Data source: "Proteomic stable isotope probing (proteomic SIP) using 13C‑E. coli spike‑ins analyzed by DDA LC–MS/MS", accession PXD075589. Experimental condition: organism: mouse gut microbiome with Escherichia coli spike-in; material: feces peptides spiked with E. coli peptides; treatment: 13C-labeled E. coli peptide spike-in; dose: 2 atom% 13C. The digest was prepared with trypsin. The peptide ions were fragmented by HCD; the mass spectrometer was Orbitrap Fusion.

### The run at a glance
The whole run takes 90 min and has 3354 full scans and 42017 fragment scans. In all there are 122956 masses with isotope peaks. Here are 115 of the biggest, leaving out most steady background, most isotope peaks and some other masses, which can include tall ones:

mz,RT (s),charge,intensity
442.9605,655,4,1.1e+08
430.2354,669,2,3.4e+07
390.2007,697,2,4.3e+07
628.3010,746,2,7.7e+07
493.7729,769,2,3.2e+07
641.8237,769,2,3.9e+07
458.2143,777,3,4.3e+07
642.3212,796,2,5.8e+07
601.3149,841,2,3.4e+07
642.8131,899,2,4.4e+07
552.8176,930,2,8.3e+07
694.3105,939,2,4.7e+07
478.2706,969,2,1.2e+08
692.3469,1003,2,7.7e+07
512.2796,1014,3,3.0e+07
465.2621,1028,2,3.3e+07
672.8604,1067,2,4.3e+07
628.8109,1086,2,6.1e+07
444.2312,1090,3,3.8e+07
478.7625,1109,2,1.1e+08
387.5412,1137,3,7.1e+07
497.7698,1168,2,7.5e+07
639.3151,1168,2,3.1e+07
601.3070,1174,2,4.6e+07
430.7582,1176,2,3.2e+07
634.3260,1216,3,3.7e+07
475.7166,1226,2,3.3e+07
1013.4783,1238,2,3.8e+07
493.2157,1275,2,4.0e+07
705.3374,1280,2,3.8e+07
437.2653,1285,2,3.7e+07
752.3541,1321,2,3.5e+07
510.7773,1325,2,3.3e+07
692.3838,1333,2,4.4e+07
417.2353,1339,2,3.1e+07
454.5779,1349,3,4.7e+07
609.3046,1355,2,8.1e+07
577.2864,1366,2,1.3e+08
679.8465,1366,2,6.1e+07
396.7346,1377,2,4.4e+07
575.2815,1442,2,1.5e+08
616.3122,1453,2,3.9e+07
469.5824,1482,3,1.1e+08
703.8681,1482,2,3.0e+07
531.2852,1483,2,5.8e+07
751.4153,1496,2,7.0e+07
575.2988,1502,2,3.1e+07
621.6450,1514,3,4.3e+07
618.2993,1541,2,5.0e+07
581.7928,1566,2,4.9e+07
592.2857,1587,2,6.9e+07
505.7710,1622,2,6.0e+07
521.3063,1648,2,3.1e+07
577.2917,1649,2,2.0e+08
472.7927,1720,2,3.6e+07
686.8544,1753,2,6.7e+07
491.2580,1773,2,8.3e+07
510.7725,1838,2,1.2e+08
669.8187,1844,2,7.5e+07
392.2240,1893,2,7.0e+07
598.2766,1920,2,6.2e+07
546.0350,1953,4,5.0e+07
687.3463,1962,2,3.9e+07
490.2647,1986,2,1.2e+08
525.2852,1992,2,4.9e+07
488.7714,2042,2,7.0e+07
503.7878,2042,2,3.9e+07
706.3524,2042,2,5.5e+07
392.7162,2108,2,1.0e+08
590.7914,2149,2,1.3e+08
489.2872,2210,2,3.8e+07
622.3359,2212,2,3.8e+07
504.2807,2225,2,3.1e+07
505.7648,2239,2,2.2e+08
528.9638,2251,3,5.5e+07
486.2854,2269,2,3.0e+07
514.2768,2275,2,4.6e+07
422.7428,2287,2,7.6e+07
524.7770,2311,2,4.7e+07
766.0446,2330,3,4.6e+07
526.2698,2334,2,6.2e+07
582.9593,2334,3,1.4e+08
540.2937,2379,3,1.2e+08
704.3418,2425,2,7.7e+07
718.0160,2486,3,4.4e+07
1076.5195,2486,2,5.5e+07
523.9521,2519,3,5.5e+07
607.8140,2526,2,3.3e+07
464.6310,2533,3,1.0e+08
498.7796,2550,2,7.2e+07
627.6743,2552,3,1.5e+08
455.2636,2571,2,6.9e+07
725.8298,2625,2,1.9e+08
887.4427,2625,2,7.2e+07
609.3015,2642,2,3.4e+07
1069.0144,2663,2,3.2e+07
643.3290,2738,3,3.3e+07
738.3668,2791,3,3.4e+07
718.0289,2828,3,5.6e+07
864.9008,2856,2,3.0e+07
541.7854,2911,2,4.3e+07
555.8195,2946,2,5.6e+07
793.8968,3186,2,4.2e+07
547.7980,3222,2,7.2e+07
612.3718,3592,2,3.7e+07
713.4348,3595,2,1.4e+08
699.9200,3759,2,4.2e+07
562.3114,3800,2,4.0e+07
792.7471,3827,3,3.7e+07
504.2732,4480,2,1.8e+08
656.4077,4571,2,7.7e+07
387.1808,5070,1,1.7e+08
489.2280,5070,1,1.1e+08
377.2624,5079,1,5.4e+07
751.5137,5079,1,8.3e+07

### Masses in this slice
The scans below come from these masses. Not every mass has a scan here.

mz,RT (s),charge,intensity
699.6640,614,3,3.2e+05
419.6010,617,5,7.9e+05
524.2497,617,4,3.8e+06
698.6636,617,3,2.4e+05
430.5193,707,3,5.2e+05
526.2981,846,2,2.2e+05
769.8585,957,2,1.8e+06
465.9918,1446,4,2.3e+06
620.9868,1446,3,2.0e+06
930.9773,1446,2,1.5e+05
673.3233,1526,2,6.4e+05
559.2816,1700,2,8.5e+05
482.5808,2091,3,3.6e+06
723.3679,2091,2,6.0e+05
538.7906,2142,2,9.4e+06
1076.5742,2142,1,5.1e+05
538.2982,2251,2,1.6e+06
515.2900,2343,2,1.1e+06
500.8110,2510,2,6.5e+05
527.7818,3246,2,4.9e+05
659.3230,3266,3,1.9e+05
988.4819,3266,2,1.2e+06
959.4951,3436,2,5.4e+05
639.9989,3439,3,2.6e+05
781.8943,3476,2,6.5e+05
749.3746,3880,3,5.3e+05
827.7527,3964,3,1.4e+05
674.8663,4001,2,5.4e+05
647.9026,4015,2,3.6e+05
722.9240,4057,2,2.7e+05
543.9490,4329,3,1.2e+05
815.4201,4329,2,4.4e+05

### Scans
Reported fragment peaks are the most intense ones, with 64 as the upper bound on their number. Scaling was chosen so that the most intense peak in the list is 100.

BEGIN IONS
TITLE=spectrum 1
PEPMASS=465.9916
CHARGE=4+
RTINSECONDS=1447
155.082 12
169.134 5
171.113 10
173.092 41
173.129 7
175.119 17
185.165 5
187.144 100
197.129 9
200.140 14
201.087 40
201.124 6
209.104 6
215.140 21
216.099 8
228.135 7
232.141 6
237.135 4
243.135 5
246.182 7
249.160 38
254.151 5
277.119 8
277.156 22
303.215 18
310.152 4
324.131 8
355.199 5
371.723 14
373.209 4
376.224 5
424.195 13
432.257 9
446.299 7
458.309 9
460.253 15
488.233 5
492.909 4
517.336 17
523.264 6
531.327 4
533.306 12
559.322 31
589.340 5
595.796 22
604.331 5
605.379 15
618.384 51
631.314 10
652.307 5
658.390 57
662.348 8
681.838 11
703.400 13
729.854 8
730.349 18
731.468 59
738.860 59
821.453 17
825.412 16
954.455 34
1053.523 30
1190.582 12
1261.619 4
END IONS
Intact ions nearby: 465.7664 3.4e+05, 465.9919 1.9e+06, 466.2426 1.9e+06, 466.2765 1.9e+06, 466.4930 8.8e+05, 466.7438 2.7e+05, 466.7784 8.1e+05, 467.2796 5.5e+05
Suggested sequence: GITINTAHVEYETEKR
Estimated confidence: almost certain
Assignments: 171.113 = b2; 175.119 = y1; 254.151 = b3-H2O; 303.215 = y2; 310.152 = TAH internal; 424.195 = NTAH internal; 432.257 = y3; 488.233 = ETEK internal; 492.909 = y12 3+; 533.306 = y4; 595.796 = y9 2+; 631.314 = y10 2+; 662.348 = y5; 681.838 = y11 2+; 729.854 = y12-H2O 2+; 730.349 = y12-NH3 2+; 738.860 = y12 2+; 825.412 = y6; 954.455 = y7; 1053.523 = y8; 1190.582 = y9; 1261.619 = y10

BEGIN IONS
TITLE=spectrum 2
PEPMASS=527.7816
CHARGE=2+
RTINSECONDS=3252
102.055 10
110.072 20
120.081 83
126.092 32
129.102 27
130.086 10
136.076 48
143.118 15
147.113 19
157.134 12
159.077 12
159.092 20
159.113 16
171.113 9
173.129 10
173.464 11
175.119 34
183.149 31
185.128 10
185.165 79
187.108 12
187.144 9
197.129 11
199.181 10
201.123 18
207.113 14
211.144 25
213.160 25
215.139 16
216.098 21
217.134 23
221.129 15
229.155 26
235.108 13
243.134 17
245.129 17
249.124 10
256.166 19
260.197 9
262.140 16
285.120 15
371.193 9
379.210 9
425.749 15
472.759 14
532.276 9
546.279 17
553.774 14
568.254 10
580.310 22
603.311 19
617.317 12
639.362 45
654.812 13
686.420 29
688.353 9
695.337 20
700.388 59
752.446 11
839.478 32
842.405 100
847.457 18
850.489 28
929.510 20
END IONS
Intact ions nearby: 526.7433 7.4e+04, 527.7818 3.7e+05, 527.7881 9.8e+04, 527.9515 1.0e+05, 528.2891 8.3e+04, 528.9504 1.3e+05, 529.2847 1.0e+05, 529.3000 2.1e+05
Suggested sequence: LVFDYLER
Estimated confidence: almost certain
Assignments: 102.055 = imm. E; 120.081 = imm. F; 136.076 = imm. Y; 175.119 = y1; 185.165 = a2; 213.160 = b2; 580.310 = y4; 695.337 = y5; 842.405 = y6
Probably co-isolated: TNSILFFGR, charge 2, m/z 527.79; its peaks: 216.098 = b2; 379.210 = y3; 639.362 = y5; 752.446 = y6; 839.478 = y7

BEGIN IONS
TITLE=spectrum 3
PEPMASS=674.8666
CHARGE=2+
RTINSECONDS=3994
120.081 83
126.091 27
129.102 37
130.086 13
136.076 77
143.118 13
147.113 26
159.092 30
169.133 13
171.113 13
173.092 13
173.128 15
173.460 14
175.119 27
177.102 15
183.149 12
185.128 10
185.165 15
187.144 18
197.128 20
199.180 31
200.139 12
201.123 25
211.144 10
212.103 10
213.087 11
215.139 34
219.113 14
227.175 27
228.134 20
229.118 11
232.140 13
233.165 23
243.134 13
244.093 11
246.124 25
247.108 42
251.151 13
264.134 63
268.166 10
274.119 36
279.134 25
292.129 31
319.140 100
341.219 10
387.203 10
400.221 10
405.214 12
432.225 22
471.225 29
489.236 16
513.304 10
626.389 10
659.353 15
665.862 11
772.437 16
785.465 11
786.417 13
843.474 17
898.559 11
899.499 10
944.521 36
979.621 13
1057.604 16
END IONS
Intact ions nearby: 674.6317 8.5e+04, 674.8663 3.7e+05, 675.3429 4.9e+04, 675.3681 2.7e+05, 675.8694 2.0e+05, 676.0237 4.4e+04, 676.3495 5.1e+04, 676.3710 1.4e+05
Suggested sequence: QYITALNIIHY
Estimated confidence: almost certain
Assignments: 136.076 = imm. Y; 264.134 = a2; 274.119 = b2-H2O; 292.129 = b2; 319.140 = y2; 341.219 = LNI internal; 387.203 = b3-H2O; 400.221 = TALN internal; 405.214 = b3; 432.225 = y3; 489.236 = b4-NH3; 659.353 = y5; 665.862 = parent-H2O 2+; 772.437 = y6; 786.417 = b7-H2O; 843.474 = y7; 899.499 = b8-H2O; 944.521 = y8; 1057.604 = y9

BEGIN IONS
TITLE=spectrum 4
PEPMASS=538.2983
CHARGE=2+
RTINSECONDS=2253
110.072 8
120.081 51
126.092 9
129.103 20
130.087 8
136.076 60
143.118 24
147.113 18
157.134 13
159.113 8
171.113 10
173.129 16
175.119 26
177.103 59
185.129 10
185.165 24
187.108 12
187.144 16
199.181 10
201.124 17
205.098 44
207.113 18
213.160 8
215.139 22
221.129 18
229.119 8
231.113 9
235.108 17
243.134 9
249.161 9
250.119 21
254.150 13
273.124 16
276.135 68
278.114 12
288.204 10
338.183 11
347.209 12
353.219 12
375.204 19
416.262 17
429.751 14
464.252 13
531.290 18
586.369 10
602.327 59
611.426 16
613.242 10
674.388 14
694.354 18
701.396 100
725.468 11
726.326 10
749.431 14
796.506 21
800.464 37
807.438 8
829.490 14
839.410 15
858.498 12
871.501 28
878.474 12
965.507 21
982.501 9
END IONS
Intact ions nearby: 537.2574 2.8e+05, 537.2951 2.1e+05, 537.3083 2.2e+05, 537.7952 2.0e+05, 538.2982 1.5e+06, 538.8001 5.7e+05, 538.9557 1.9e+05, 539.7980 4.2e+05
Suggested sequence: GFAVVADQIR
Estimated confidence: almost certain
Assignments: 120.081 = imm. F; 143.118 = AV-CO internal; 171.113 = AV internal; 175.119 = y1; 177.103 = a2; 205.098 = b2; 276.135 = b3; 288.204 = y2; 347.209 = a4; 375.204 = b4; 416.262 = y3; 531.290 = y4; 602.327 = y5; 701.396 = y6; 800.464 = y7; 871.501 = y8

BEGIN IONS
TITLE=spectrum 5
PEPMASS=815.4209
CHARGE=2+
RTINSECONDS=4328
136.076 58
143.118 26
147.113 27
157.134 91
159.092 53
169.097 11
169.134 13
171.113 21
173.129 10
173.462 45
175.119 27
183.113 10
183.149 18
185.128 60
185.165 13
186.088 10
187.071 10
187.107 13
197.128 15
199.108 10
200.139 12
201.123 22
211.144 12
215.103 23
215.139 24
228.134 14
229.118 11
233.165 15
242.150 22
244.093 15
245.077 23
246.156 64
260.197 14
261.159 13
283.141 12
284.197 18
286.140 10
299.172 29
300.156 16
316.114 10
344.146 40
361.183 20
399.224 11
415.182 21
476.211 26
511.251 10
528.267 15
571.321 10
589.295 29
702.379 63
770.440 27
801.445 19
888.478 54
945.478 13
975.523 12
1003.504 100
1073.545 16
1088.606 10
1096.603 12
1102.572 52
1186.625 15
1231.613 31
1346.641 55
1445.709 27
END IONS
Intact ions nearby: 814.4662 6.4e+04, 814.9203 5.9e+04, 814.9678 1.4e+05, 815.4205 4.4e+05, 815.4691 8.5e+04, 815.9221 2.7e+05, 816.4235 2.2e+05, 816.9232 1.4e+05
Suggested sequence: AIVDEVDSVLIDDAR
Estimated confidence: almost certain
Assignments: 157.134 = a2; 169.097 = SV-H2O internal; 175.119 = y1; 185.128 = b2; 187.071 = DA internal; 187.107 = SV internal; 201.123 = EV-CO internal; 215.103 = VD internal; 229.118 = EV internal; 245.077 = DE internal; 246.156 = y2; 284.197 = b3; 344.146 = VDE internal; 361.183 = y3; 399.224 = b4; 415.182 = IDDA internal; 476.211 = y4; 528.267 = b5; 589.295 = y5; 702.379 = y6; 801.445 = y7; 888.478 = y8; 1003.504 = y9; 1102.572 = y10; 1231.613 = y11; 1346.641 = y12; 1445.709 = y13

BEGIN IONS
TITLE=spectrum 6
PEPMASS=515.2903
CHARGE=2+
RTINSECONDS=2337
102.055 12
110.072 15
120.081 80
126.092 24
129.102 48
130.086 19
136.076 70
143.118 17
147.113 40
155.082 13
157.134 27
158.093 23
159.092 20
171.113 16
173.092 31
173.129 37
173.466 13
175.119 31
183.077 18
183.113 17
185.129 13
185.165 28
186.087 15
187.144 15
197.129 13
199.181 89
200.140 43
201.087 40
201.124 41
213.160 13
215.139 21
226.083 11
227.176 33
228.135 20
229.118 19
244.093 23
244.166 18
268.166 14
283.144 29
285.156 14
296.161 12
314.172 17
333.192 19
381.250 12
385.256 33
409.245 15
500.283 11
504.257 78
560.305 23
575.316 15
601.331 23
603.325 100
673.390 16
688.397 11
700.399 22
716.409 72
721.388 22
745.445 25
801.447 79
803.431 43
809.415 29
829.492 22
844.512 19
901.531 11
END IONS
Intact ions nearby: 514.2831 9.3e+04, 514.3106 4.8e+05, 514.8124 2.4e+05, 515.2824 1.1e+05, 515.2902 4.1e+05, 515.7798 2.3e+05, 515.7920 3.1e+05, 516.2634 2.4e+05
Suggested sequence: EAIIVGNWK
Estimated confidence: almost certain
Assignments: 102.055 = a1; 129.102 = y1-H2O; 130.086 = y1-NH3; 147.113 = y1; 159.092 = imm. W; 173.092 = a2; 183.077 = b2-H2O; 201.087 = b2; 296.161 = b3-H2O; 314.172 = b3; 333.192 = y2; 409.245 = b4-H2O; 504.257 = y4; 603.325 = y5; 716.409 = y6; 829.492 = y7

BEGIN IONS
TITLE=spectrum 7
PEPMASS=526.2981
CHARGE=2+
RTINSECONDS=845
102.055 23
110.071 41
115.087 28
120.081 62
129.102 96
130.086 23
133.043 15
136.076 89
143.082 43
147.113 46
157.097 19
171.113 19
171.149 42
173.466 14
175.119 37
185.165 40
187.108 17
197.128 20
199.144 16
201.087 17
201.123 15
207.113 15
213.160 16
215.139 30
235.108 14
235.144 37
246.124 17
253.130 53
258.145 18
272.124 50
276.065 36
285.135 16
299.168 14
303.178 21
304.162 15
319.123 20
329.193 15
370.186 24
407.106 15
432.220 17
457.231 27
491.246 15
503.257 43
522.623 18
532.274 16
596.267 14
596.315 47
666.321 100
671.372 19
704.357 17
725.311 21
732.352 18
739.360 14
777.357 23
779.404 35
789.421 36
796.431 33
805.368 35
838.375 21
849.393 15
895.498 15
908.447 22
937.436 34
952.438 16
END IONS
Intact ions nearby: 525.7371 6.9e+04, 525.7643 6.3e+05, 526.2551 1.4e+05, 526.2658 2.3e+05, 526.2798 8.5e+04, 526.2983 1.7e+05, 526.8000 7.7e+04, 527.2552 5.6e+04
Suggested sequence: GVVSLPHGTGK
Estimated confidence: highly likely
Assignments: 110.071 = imm. H; 129.102 = a2; 130.086 = y1-NH3; 147.113 = y1; 157.097 = b2; 187.108 = y2-NH3; 596.315 = y6; 779.404 = y8-NH3; 796.431 = y8; 895.498 = y9

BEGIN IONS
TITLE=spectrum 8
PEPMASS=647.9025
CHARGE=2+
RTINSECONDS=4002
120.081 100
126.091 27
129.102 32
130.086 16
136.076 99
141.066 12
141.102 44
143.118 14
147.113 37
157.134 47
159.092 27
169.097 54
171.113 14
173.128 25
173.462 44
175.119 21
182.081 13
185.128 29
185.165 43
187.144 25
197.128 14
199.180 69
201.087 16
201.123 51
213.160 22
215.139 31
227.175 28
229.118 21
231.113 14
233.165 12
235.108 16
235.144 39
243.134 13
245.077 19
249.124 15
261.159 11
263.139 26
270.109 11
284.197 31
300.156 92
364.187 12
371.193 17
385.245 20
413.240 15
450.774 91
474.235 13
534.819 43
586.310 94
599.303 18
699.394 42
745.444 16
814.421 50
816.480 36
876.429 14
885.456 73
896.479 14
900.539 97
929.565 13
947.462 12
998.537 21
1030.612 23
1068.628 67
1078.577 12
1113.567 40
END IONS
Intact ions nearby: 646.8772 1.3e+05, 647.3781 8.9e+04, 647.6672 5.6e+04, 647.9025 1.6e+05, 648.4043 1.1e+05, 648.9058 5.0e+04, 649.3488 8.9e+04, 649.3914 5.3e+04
Suggested sequence: IIPAPSIETLLK
Estimated confidence: highly likely
Assignments: 129.102 = y1-H2O; 130.086 = y1-NH3; 147.113 = y1; 199.180 = a2; 227.175 = b2; 450.774 = y8 2+; 534.819 = y10 2+; 900.539 = y8; 1068.628 = y10
Probably co-isolated: VYTLAEAVSLVK, charge 2, m/z 646.88; its peaks: 263.139 = b2; 364.187 = b3; 745.444 = y7; 816.480 = y8; 929.565 = y9; 1030.612 = y10

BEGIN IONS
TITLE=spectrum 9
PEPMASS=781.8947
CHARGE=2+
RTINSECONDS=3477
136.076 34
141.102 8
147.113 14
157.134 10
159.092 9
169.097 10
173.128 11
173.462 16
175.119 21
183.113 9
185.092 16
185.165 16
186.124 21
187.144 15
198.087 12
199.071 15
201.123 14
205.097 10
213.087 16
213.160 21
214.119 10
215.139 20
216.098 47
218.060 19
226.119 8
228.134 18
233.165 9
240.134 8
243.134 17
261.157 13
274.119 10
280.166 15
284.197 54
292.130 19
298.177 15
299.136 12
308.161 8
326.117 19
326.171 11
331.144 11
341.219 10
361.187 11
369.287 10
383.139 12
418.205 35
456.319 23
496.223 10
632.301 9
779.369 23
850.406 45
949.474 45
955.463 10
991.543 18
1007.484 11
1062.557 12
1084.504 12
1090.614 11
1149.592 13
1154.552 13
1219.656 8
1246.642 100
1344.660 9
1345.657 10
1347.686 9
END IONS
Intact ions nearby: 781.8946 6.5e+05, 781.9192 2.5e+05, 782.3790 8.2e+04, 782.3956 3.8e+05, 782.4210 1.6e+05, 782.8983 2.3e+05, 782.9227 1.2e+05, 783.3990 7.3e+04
Suggested sequence: NTTPSIVAFVDGGER
Estimated confidence: almost certain
Assignments: 175.119 = y1; 198.087 = b2-H2O; 199.071 = b2-NH3; 216.098 = b2; 280.166 = PSI-H2O internal; 284.197 = IVA internal; 298.177 = PSI internal; 299.136 = b3-H2O; 361.187 = y3; 418.205 = y4; 632.301 = y6; 779.369 = y7; 850.406 = y8; 949.474 = y9; 1062.557 = y10; 1149.592 = y11; 1246.642 = y12; 1347.686 = y13
Probably co-isolated: ETIEVDGVTYPLVK, charge 2, m/z 781.92; its peaks: 147.113 = y1; 456.319 = y4; 991.543 = y9; 1090.614 = y10; 1219.656 = y11

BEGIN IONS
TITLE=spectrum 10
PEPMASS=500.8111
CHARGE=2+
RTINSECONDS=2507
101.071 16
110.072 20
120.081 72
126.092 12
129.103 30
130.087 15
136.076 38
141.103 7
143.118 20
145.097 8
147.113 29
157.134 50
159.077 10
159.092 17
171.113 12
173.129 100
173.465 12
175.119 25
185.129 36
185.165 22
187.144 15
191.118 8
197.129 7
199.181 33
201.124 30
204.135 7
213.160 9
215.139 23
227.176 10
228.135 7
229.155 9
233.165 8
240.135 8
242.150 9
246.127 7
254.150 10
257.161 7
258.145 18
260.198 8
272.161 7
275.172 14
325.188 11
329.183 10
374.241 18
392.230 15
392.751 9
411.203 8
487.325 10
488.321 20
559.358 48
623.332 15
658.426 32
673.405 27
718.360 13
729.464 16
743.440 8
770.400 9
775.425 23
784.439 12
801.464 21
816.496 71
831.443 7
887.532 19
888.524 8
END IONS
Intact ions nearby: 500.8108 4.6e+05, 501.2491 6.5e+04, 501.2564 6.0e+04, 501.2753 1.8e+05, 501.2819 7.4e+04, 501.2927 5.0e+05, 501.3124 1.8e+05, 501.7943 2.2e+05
Suggested sequence: LASAVASILR
Estimated confidence: almost certain
Assignments: 157.134 = a2; 175.119 = y1; 185.129 = b2; 240.135 = SAV-H2O internal; 242.150 = AVA internal; 254.150 = b3-H2O; 258.145 = SAV internal; 272.161 = b3; 325.188 = b4-H2O; 329.183 = ASAV internal; 488.321 = y4; 559.358 = y5; 658.426 = y6; 729.464 = y7; 816.496 = y8; 887.532 = y9

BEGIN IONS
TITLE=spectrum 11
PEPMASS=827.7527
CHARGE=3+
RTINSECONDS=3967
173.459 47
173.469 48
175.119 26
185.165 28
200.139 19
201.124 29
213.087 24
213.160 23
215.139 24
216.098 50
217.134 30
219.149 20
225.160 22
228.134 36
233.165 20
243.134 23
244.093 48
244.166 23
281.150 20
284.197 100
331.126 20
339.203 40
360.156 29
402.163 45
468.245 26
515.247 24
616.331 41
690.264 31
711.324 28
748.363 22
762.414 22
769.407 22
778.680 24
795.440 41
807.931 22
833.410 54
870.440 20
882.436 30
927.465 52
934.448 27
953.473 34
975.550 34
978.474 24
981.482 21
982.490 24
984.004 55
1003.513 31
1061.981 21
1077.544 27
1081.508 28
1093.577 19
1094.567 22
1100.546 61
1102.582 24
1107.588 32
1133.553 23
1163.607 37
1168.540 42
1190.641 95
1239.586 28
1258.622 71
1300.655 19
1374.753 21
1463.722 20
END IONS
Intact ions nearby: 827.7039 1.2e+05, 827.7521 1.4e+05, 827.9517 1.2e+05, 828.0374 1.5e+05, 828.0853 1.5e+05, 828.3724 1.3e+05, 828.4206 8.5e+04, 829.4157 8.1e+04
Suggested sequence: ASQDILNYLNWYQQKPDGTVK
Estimated confidence: about even
Assignments: 402.163 = b4; 515.247 = b5; 616.331 = y6; 870.440 = y14 2+; 927.465 = y15 2+; 984.004 = y16 2+; 1163.607 = y10; 1463.722 = y12

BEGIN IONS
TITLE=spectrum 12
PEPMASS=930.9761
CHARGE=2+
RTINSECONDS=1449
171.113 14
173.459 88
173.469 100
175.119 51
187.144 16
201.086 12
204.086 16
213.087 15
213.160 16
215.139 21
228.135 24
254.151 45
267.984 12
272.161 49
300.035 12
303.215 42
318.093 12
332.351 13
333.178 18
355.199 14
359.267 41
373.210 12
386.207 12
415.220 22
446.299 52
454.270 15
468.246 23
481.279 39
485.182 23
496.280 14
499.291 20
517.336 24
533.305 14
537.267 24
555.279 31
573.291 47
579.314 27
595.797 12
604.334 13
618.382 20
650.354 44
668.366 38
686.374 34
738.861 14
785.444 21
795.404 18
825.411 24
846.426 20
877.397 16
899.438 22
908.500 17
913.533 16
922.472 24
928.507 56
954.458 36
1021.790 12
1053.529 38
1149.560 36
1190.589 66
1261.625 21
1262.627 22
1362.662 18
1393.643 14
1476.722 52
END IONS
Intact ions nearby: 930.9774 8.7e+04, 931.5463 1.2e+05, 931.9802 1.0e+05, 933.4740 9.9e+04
The same neutral mass as scan 1, in a different charge state and at about the same time. Shared peaks include scan 1's y4, y6, y7, y8, y9, y9 2+, y10 and y12 2+.
Suggested sequence: GITINTAHVEYETEKR
Estimated confidence: almost certain
Assignments: 171.113 = b2; 175.119 = y1; 254.151 = b3-H2O; 272.161 = b3; 303.215 = y2; 481.279 = b5-H2O; 499.291 = b5; 533.305 = y4; 595.797 = y9 2+; 738.861 = y12 2+; 795.404 = y13 2+; 825.411 = y6; 922.472 = parent-NH3 2+; 954.458 = y7; 1053.529 = y8; 1190.589 = y9; 1261.625 = y10; 1262.627 = y10 M+1; 1362.662 = y11; 1476.722 = y12

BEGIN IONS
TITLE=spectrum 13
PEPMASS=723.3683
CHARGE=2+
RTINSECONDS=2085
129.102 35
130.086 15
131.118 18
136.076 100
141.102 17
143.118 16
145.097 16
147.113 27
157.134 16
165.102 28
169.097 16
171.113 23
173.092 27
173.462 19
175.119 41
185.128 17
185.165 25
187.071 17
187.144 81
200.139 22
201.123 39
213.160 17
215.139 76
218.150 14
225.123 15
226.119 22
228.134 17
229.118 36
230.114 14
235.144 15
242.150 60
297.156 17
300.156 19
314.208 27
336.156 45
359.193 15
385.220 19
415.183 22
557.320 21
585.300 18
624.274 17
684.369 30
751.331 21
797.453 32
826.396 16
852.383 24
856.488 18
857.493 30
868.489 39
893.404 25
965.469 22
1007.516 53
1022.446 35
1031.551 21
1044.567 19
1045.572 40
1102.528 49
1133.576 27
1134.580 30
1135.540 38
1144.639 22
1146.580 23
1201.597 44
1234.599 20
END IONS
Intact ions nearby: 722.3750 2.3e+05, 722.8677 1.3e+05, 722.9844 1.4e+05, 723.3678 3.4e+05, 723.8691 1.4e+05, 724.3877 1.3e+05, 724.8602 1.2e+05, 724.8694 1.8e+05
Suggested sequence: ADIDYALVEAHTK
Estimated confidence: almost certain
Assignments: 129.102 = y1-H2O; 130.086 = y1-NH3; 136.076 = imm. Y; 147.113 = y1; 187.071 = b2; 300.156 = b3; 385.220 = y3; 415.183 = b4; 585.300 = y5; 684.369 = y6; 797.453 = y7; 868.489 = y8; 1031.551 = y9; 1146.580 = y10

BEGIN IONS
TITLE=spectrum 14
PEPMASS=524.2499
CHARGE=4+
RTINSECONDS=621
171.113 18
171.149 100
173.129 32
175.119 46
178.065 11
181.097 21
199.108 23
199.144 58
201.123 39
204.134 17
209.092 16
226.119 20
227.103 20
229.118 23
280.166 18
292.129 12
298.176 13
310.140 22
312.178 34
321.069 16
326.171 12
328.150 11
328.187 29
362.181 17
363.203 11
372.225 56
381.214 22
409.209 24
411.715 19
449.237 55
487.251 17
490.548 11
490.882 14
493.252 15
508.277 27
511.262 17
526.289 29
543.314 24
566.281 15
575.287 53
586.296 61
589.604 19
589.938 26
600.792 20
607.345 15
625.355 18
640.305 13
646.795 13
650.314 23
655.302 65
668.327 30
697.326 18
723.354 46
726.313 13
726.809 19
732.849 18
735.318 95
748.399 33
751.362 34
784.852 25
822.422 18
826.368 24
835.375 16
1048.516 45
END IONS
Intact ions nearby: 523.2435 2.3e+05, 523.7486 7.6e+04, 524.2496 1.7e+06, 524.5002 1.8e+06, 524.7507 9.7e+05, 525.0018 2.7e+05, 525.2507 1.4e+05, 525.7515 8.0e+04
Suggested sequence: VVEPTVC(cam)C(cam)TPEVHHHHR
Estimated confidence: almost certain
Assignments: 171.113 = PT-CO internal; 171.149 = a2; 173.129 = TV-CO internal; 175.119 = y1; 181.097 = PT-H2O internal; 199.108 = PT internal; 199.144 = b2; 201.123 = TV internal; 209.092 = EP-H2O internal; 227.103 = EP internal; 229.118 = VE internal; 280.166 = PTV-H2O internal; 298.176 = PTV internal; 310.140 = EPT-H2O internal; 312.178 = y2; 321.069 = C(cam)C(cam) internal; 326.171 = VEP internal; 328.150 = EPT internal; 328.187 = b3; 362.181 = y5 2+; 411.715 = y6 2+; 449.237 = y3; 490.548 = y11 3+; 490.882 = y11 3+ M+1; 508.277 = b5-H2O; 526.289 = b5; 566.281 = y9-H2O 2+; 575.287 = y9 2+; 586.296 = y4; 589.604 = y14 3+; 589.938 = y14 3+ M+1; 607.345 = b6-H2O; 625.355 = b6; 646.795 = y10-NH3 2+; 655.302 = y10 2+; 723.354 = y5; 726.313 = y11-H2O 2+; 726.809 = y11-NH3 2+; 735.318 = y11 2+; 784.852 = y12 2+; 822.422 = y6; 826.368 = y13-H2O 2+; 835.375 = y13 2+; 1048.516 = y8

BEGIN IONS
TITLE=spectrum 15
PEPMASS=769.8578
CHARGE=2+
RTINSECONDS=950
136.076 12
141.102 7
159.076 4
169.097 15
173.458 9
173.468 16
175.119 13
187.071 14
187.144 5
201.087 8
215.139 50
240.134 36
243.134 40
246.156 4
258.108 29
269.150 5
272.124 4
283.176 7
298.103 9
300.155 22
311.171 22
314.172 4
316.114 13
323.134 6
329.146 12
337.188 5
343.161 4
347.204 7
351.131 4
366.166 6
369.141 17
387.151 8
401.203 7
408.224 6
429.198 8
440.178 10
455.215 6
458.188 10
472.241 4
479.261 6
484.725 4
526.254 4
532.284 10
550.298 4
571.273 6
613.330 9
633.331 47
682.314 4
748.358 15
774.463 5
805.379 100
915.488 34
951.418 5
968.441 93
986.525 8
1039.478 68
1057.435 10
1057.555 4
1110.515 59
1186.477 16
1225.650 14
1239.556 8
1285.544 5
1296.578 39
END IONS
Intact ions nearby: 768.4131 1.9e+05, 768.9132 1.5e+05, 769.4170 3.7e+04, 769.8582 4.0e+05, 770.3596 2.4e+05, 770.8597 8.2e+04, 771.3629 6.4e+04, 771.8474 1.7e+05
Suggested sequence: LEGEAAYGDTGQTAR
Estimated confidence: almost certain
Assignments: 136.076 = imm. Y; 159.076 = TG internal; 175.119 = y1; 187.071 = EG internal; 201.087 = EA internal; 215.139 = a2; 243.134 = b2; 246.156 = y2; 258.108 = GEA internal; 272.124 = EAA internal; 298.103 = EGE-H2O internal; 300.155 = b3; 316.114 = EGE internal; 329.146 = GEAA internal; 347.204 = y3; 366.166 = y7-NH3 2+; 387.151 = EGEA internal; 401.203 = a4; 429.198 = b4; 484.725 = y9 2+; 532.284 = y5; 571.273 = b6; 633.331 = y6; 748.358 = y7; 805.379 = y8; 951.418 = y9-NH3; 968.441 = y9; 1039.478 = y10; 1110.515 = y11; 1239.556 = y12; 1296.578 = y13

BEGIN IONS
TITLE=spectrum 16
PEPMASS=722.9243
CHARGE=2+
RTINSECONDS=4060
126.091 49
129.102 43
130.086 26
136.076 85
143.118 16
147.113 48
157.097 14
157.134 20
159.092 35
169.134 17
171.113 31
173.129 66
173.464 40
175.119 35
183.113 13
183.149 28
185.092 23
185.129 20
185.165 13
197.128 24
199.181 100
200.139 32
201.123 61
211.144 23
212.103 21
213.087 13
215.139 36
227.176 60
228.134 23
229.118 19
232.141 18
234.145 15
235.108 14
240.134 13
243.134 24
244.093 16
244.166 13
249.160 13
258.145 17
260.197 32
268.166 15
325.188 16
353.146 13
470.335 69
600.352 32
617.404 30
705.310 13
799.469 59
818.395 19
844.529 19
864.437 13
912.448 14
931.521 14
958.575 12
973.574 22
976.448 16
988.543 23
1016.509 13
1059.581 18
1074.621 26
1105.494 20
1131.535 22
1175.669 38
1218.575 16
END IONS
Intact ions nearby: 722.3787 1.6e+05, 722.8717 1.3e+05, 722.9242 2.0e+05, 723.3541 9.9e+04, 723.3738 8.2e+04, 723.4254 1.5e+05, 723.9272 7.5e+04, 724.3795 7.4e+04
Suggested sequence: IGVTTENIFPIIK
Estimated confidence: almost certain
Assignments: 129.102 = y1-H2O; 130.086 = y1-NH3; 143.118 = a2; 147.113 = y1; 171.113 = b2; 240.134 = GVT-H2O internal; 258.145 = GVT internal; 260.197 = y2; 470.335 = y4; 617.404 = y5; 844.529 = y7; 973.574 = y8; 1074.621 = y9; 1175.669 = y10

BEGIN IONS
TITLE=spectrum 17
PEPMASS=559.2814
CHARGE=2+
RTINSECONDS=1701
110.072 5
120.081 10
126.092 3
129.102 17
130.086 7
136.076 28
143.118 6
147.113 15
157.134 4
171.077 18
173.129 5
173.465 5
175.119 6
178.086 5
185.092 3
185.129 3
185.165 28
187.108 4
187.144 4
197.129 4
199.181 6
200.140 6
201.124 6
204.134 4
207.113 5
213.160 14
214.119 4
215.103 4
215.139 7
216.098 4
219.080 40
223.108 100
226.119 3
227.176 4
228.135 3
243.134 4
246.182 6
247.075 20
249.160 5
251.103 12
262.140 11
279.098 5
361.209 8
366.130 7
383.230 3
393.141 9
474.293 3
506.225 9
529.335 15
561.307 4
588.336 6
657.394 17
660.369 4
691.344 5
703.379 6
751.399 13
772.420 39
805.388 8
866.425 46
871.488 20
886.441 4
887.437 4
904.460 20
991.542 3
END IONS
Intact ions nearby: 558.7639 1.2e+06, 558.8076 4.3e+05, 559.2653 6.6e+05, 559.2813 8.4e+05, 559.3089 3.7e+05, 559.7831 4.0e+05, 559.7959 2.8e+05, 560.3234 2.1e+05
Suggested sequence: DMVDGAPSVVK
Estimated confidence: almost certain
Assignments: 129.102 = y1-H2O; 130.086 = y1-NH3; 147.113 = y1; 219.080 = a2; 226.119 = GAP internal; 246.182 = y2; 247.075 = b2; 383.230 = PSVV internal; 529.335 = y5; 657.394 = y7; 772.420 = y8; 871.488 = y9
Probably co-isolated: SYDYNLVDK, charge 2, m/z 558.76; its peaks: 251.103 = b2; 262.140 = y2; 361.209 = y3; 366.130 = b3; 474.293 = y4; 588.336 = y5; 751.399 = y6; 866.425 = y7

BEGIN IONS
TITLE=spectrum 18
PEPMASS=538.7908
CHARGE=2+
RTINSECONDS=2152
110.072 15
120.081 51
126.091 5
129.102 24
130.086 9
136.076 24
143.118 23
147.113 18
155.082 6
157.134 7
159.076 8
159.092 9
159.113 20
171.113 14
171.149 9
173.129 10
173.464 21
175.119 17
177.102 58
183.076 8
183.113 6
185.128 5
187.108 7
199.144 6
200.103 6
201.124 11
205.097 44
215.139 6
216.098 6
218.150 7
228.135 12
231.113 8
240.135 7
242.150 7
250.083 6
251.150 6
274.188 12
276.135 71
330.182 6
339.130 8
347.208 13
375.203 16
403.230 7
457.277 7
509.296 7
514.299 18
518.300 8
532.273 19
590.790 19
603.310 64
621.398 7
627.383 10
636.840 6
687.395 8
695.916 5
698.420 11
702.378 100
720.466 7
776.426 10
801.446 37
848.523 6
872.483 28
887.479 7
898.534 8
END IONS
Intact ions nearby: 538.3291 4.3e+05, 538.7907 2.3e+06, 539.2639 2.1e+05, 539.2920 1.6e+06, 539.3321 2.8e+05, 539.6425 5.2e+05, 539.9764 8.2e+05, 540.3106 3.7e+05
Suggested sequence: GFAVVAEEVR
Estimated confidence: highly likely
Assignments: 120.081 = imm. F; 143.118 = AV-CO internal; 171.113 = AV internal; 171.149 = VV-CO internal; 175.119 = y1; 177.102 = a2; 199.144 = VV internal; 205.097 = b2; 274.188 = y2; 276.135 = b3; 347.208 = a4; 375.203 = b4; 403.230 = y3; 532.273 = y4; 603.310 = y5; 702.378 = y6; 801.446 = y7; 872.483 = y8

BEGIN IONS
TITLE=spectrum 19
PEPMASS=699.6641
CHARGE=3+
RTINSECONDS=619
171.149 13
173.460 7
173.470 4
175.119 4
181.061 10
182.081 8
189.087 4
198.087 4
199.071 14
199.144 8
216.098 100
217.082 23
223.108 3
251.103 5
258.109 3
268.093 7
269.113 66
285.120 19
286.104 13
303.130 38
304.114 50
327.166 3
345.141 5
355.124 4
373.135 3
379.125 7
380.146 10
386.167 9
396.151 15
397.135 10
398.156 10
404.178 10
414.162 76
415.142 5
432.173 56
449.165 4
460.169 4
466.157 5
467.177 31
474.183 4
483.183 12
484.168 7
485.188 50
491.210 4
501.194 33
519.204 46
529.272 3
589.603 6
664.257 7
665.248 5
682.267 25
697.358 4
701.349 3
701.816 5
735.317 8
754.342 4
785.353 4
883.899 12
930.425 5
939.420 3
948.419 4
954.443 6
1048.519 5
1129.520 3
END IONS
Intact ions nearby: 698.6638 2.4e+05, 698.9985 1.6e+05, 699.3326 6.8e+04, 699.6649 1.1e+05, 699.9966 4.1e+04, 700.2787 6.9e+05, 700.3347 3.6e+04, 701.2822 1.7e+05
Suggested sequence: VVEPTVC(cam)C(cam)TPEVHHHHR isolated at M+3
Estimated confidence: less likely
Assignments: 171.149 = a2; 175.119 = y1; 199.144 = b2; 589.603 = y14 3+; 735.317 = y11 2+; 883.899 = y14 2+; 939.420 = y15-H2O 2+; 948.419 = y15 2+; 1048.519 = y8

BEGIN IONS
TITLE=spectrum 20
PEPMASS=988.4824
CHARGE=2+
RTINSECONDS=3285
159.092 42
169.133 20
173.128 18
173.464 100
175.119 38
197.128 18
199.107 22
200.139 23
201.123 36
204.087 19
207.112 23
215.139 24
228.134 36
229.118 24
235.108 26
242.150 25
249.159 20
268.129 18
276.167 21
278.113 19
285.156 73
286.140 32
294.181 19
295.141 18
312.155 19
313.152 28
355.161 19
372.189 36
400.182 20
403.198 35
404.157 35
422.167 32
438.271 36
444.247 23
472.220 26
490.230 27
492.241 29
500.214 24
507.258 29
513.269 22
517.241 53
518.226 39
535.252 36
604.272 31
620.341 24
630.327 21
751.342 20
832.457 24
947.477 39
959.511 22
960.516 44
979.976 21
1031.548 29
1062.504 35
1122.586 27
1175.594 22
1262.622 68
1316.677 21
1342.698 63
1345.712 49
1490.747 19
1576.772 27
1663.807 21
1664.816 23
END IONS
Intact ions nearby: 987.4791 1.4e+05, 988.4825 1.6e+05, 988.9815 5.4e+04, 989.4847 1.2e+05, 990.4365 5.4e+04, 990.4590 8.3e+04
Suggested sequence: GPGTSSGGLSIDDINLSETR
Estimated confidence: almost certain
Assignments: 175.119 = y1; 228.134 = GGL internal; 276.167 = y2; 285.156 = a4; 295.141 = b4-H2O; 313.152 = b4; 372.189 = a5; 400.182 = b5; 492.241 = y4; 832.457 = y7; 947.477 = y8; 979.976 = parent-NH3 2+; 1062.504 = y9; 1175.594 = y10; 1262.622 = y11; 1576.772 = y15; 1663.807 = y16; 1664.816 = y16 M+1

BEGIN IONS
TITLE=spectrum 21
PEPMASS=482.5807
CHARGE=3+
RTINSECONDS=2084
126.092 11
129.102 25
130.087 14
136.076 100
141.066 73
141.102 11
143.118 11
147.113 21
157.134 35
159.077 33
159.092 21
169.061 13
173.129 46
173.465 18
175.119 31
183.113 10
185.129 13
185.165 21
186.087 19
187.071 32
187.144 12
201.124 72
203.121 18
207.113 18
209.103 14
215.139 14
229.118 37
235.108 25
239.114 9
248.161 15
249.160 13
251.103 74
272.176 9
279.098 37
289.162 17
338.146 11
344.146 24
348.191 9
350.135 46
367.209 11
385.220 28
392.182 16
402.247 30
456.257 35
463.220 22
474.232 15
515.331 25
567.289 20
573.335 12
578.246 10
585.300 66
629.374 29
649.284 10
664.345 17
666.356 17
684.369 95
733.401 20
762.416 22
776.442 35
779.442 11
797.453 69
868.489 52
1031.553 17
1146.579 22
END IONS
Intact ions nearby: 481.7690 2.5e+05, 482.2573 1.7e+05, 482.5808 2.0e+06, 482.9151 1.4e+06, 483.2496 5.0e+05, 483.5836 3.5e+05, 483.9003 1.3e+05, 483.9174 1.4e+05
Same neutral mass as scan 13, in a different charge state and at about the same time. Recurring here: that scan's y1, y3, y5, y6, y7, y8, y9 and y10.
Suggested sequence: ADIDYALVEAHTK
Estimated confidence: almost certain
Assignments: 129.102 = y1-H2O; 130.087 = y1-NH3; 136.076 = imm. Y; 147.113 = y1; 159.077 = a2; 169.061 = b2-H2O; 187.071 = b2; 248.161 = y2; 338.146 = EAH internal; 344.146 = DID internal; 348.191 = YAL internal; 350.135 = DYA internal; 367.209 = y3-H2O; 385.220 = y3; 392.182 = IDY internal; 456.257 = y4; 463.220 = IDYA internal; 567.289 = y5-H2O; 578.246 = b5; 585.300 = y5; 649.284 = b6; 666.356 = y6-H2O; 684.369 = y6; 779.442 = y7-H2O; 797.453 = y7; 868.489 = y8; 1031.553 = y9; 1146.579 = y10

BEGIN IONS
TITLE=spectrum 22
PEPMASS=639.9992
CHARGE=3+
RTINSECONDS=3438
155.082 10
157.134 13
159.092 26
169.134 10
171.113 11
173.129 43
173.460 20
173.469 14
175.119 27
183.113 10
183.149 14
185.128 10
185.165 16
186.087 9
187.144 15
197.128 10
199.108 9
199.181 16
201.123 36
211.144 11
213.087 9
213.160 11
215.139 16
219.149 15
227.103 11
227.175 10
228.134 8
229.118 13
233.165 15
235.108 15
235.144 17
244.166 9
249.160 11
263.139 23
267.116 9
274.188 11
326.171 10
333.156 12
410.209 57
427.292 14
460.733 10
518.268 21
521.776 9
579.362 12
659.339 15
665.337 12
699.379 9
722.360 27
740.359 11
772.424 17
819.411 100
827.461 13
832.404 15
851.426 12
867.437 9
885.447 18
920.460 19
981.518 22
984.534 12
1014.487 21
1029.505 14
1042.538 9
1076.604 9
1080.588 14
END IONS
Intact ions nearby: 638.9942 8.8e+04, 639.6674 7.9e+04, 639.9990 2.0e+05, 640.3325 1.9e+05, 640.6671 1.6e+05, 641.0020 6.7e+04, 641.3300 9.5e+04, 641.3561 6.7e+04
Suggested sequence: FGQPEVGLGITPGFGGTQR
Estimated confidence: highly likely
Assignments: 175.119 = y1; 228.134 = GLG internal; 326.171 = PEV internal; 333.156 = b3; 410.209 = y8 2+; 460.733 = y9 2+; 518.268 = y5; 665.337 = y6; 722.360 = y7; 819.411 = y8; 867.437 = b9-H2O; 885.447 = b9; 920.460 = y9

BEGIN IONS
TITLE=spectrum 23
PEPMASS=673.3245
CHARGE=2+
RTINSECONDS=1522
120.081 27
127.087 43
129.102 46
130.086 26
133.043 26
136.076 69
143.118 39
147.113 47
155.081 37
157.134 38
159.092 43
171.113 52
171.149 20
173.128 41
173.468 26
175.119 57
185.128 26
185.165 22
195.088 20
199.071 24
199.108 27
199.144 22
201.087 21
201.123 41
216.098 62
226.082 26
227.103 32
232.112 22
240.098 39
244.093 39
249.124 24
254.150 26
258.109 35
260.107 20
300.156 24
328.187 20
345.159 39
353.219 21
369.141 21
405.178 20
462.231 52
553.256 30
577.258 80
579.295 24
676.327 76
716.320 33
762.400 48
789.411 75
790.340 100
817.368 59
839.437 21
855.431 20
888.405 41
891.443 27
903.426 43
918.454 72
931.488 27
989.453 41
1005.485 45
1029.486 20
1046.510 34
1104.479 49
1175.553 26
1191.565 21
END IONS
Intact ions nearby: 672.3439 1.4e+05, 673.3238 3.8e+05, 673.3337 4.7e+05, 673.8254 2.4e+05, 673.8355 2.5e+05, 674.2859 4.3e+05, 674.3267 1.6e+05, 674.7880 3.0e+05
Suggested sequence: GPWNEGESTQLK
Estimated confidence: highly likely
Assignments: 127.087 = a2; 129.102 = y1-H2O; 130.086 = y1-NH3; 147.113 = y1; 155.081 = b2; 159.092 = imm. W; 762.400 = y7; 891.443 = y8; 1005.485 = y9; 1191.565 = y10
Probably co-isolated: NEDTATYFC(cam)AR, charge 2, m/z 674.29; its peaks: 175.119 = y1; 244.093 = b2; 553.256 = y4; 716.320 = y5; 817.368 = y6; 888.405 = y7; 989.453 = y8; 1104.479 = y9

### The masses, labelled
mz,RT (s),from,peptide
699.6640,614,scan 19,VVEPTVC(cam)C(cam)TPEVHHHHR isolated at M+3 (only a guess)
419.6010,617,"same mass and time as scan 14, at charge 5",VVEPTVC(cam)C(cam)TPEVHHHHR
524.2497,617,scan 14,VVEPTVC(cam)C(cam)TPEVHHHHR
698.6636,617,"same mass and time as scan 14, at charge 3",VVEPTVC(cam)C(cam)TPEVHHHHR
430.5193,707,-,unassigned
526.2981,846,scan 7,GVVSLPHGTGK
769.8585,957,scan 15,LEGEAAYGDTGQTAR
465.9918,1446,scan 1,GITINTAHVEYETEKR
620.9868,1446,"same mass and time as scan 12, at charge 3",GITINTAHVEYETEKR
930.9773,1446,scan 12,GITINTAHVEYETEKR
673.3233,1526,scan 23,GPWNEGESTQLK
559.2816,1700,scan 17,DMVDGAPSVVK
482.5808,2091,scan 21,ADIDYALVEAHTK
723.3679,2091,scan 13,ADIDYALVEAHTK
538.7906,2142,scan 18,GFAVVAEEVR
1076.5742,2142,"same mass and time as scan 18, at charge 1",GFAVVAEEVR
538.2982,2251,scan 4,GFAVVADQIR
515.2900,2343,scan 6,EAIIVGNWK
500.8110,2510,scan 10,LASAVASILR
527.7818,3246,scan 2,LVFDYLER
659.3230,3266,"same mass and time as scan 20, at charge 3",GPGTSSGGLSIDDINLSETR
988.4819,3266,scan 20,GPGTSSGGLSIDDINLSETR
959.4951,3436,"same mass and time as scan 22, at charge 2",FGQPEVGLGITPGFGGTQR
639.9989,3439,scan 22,FGQPEVGLGITPGFGGTQR
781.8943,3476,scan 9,NTTPSIVAFVDGGER
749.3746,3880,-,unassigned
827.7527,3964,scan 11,ASQDILNYLNWYQQKPDGTVK (only a guess)
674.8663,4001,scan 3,QYITALNIIHY
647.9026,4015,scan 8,IIPAPSIETLLK
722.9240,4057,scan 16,IGVTTENIFPIIK
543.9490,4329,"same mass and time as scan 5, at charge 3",AIVDEVDSVLIDDAR
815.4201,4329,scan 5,AIVDEVDSVLIDDAR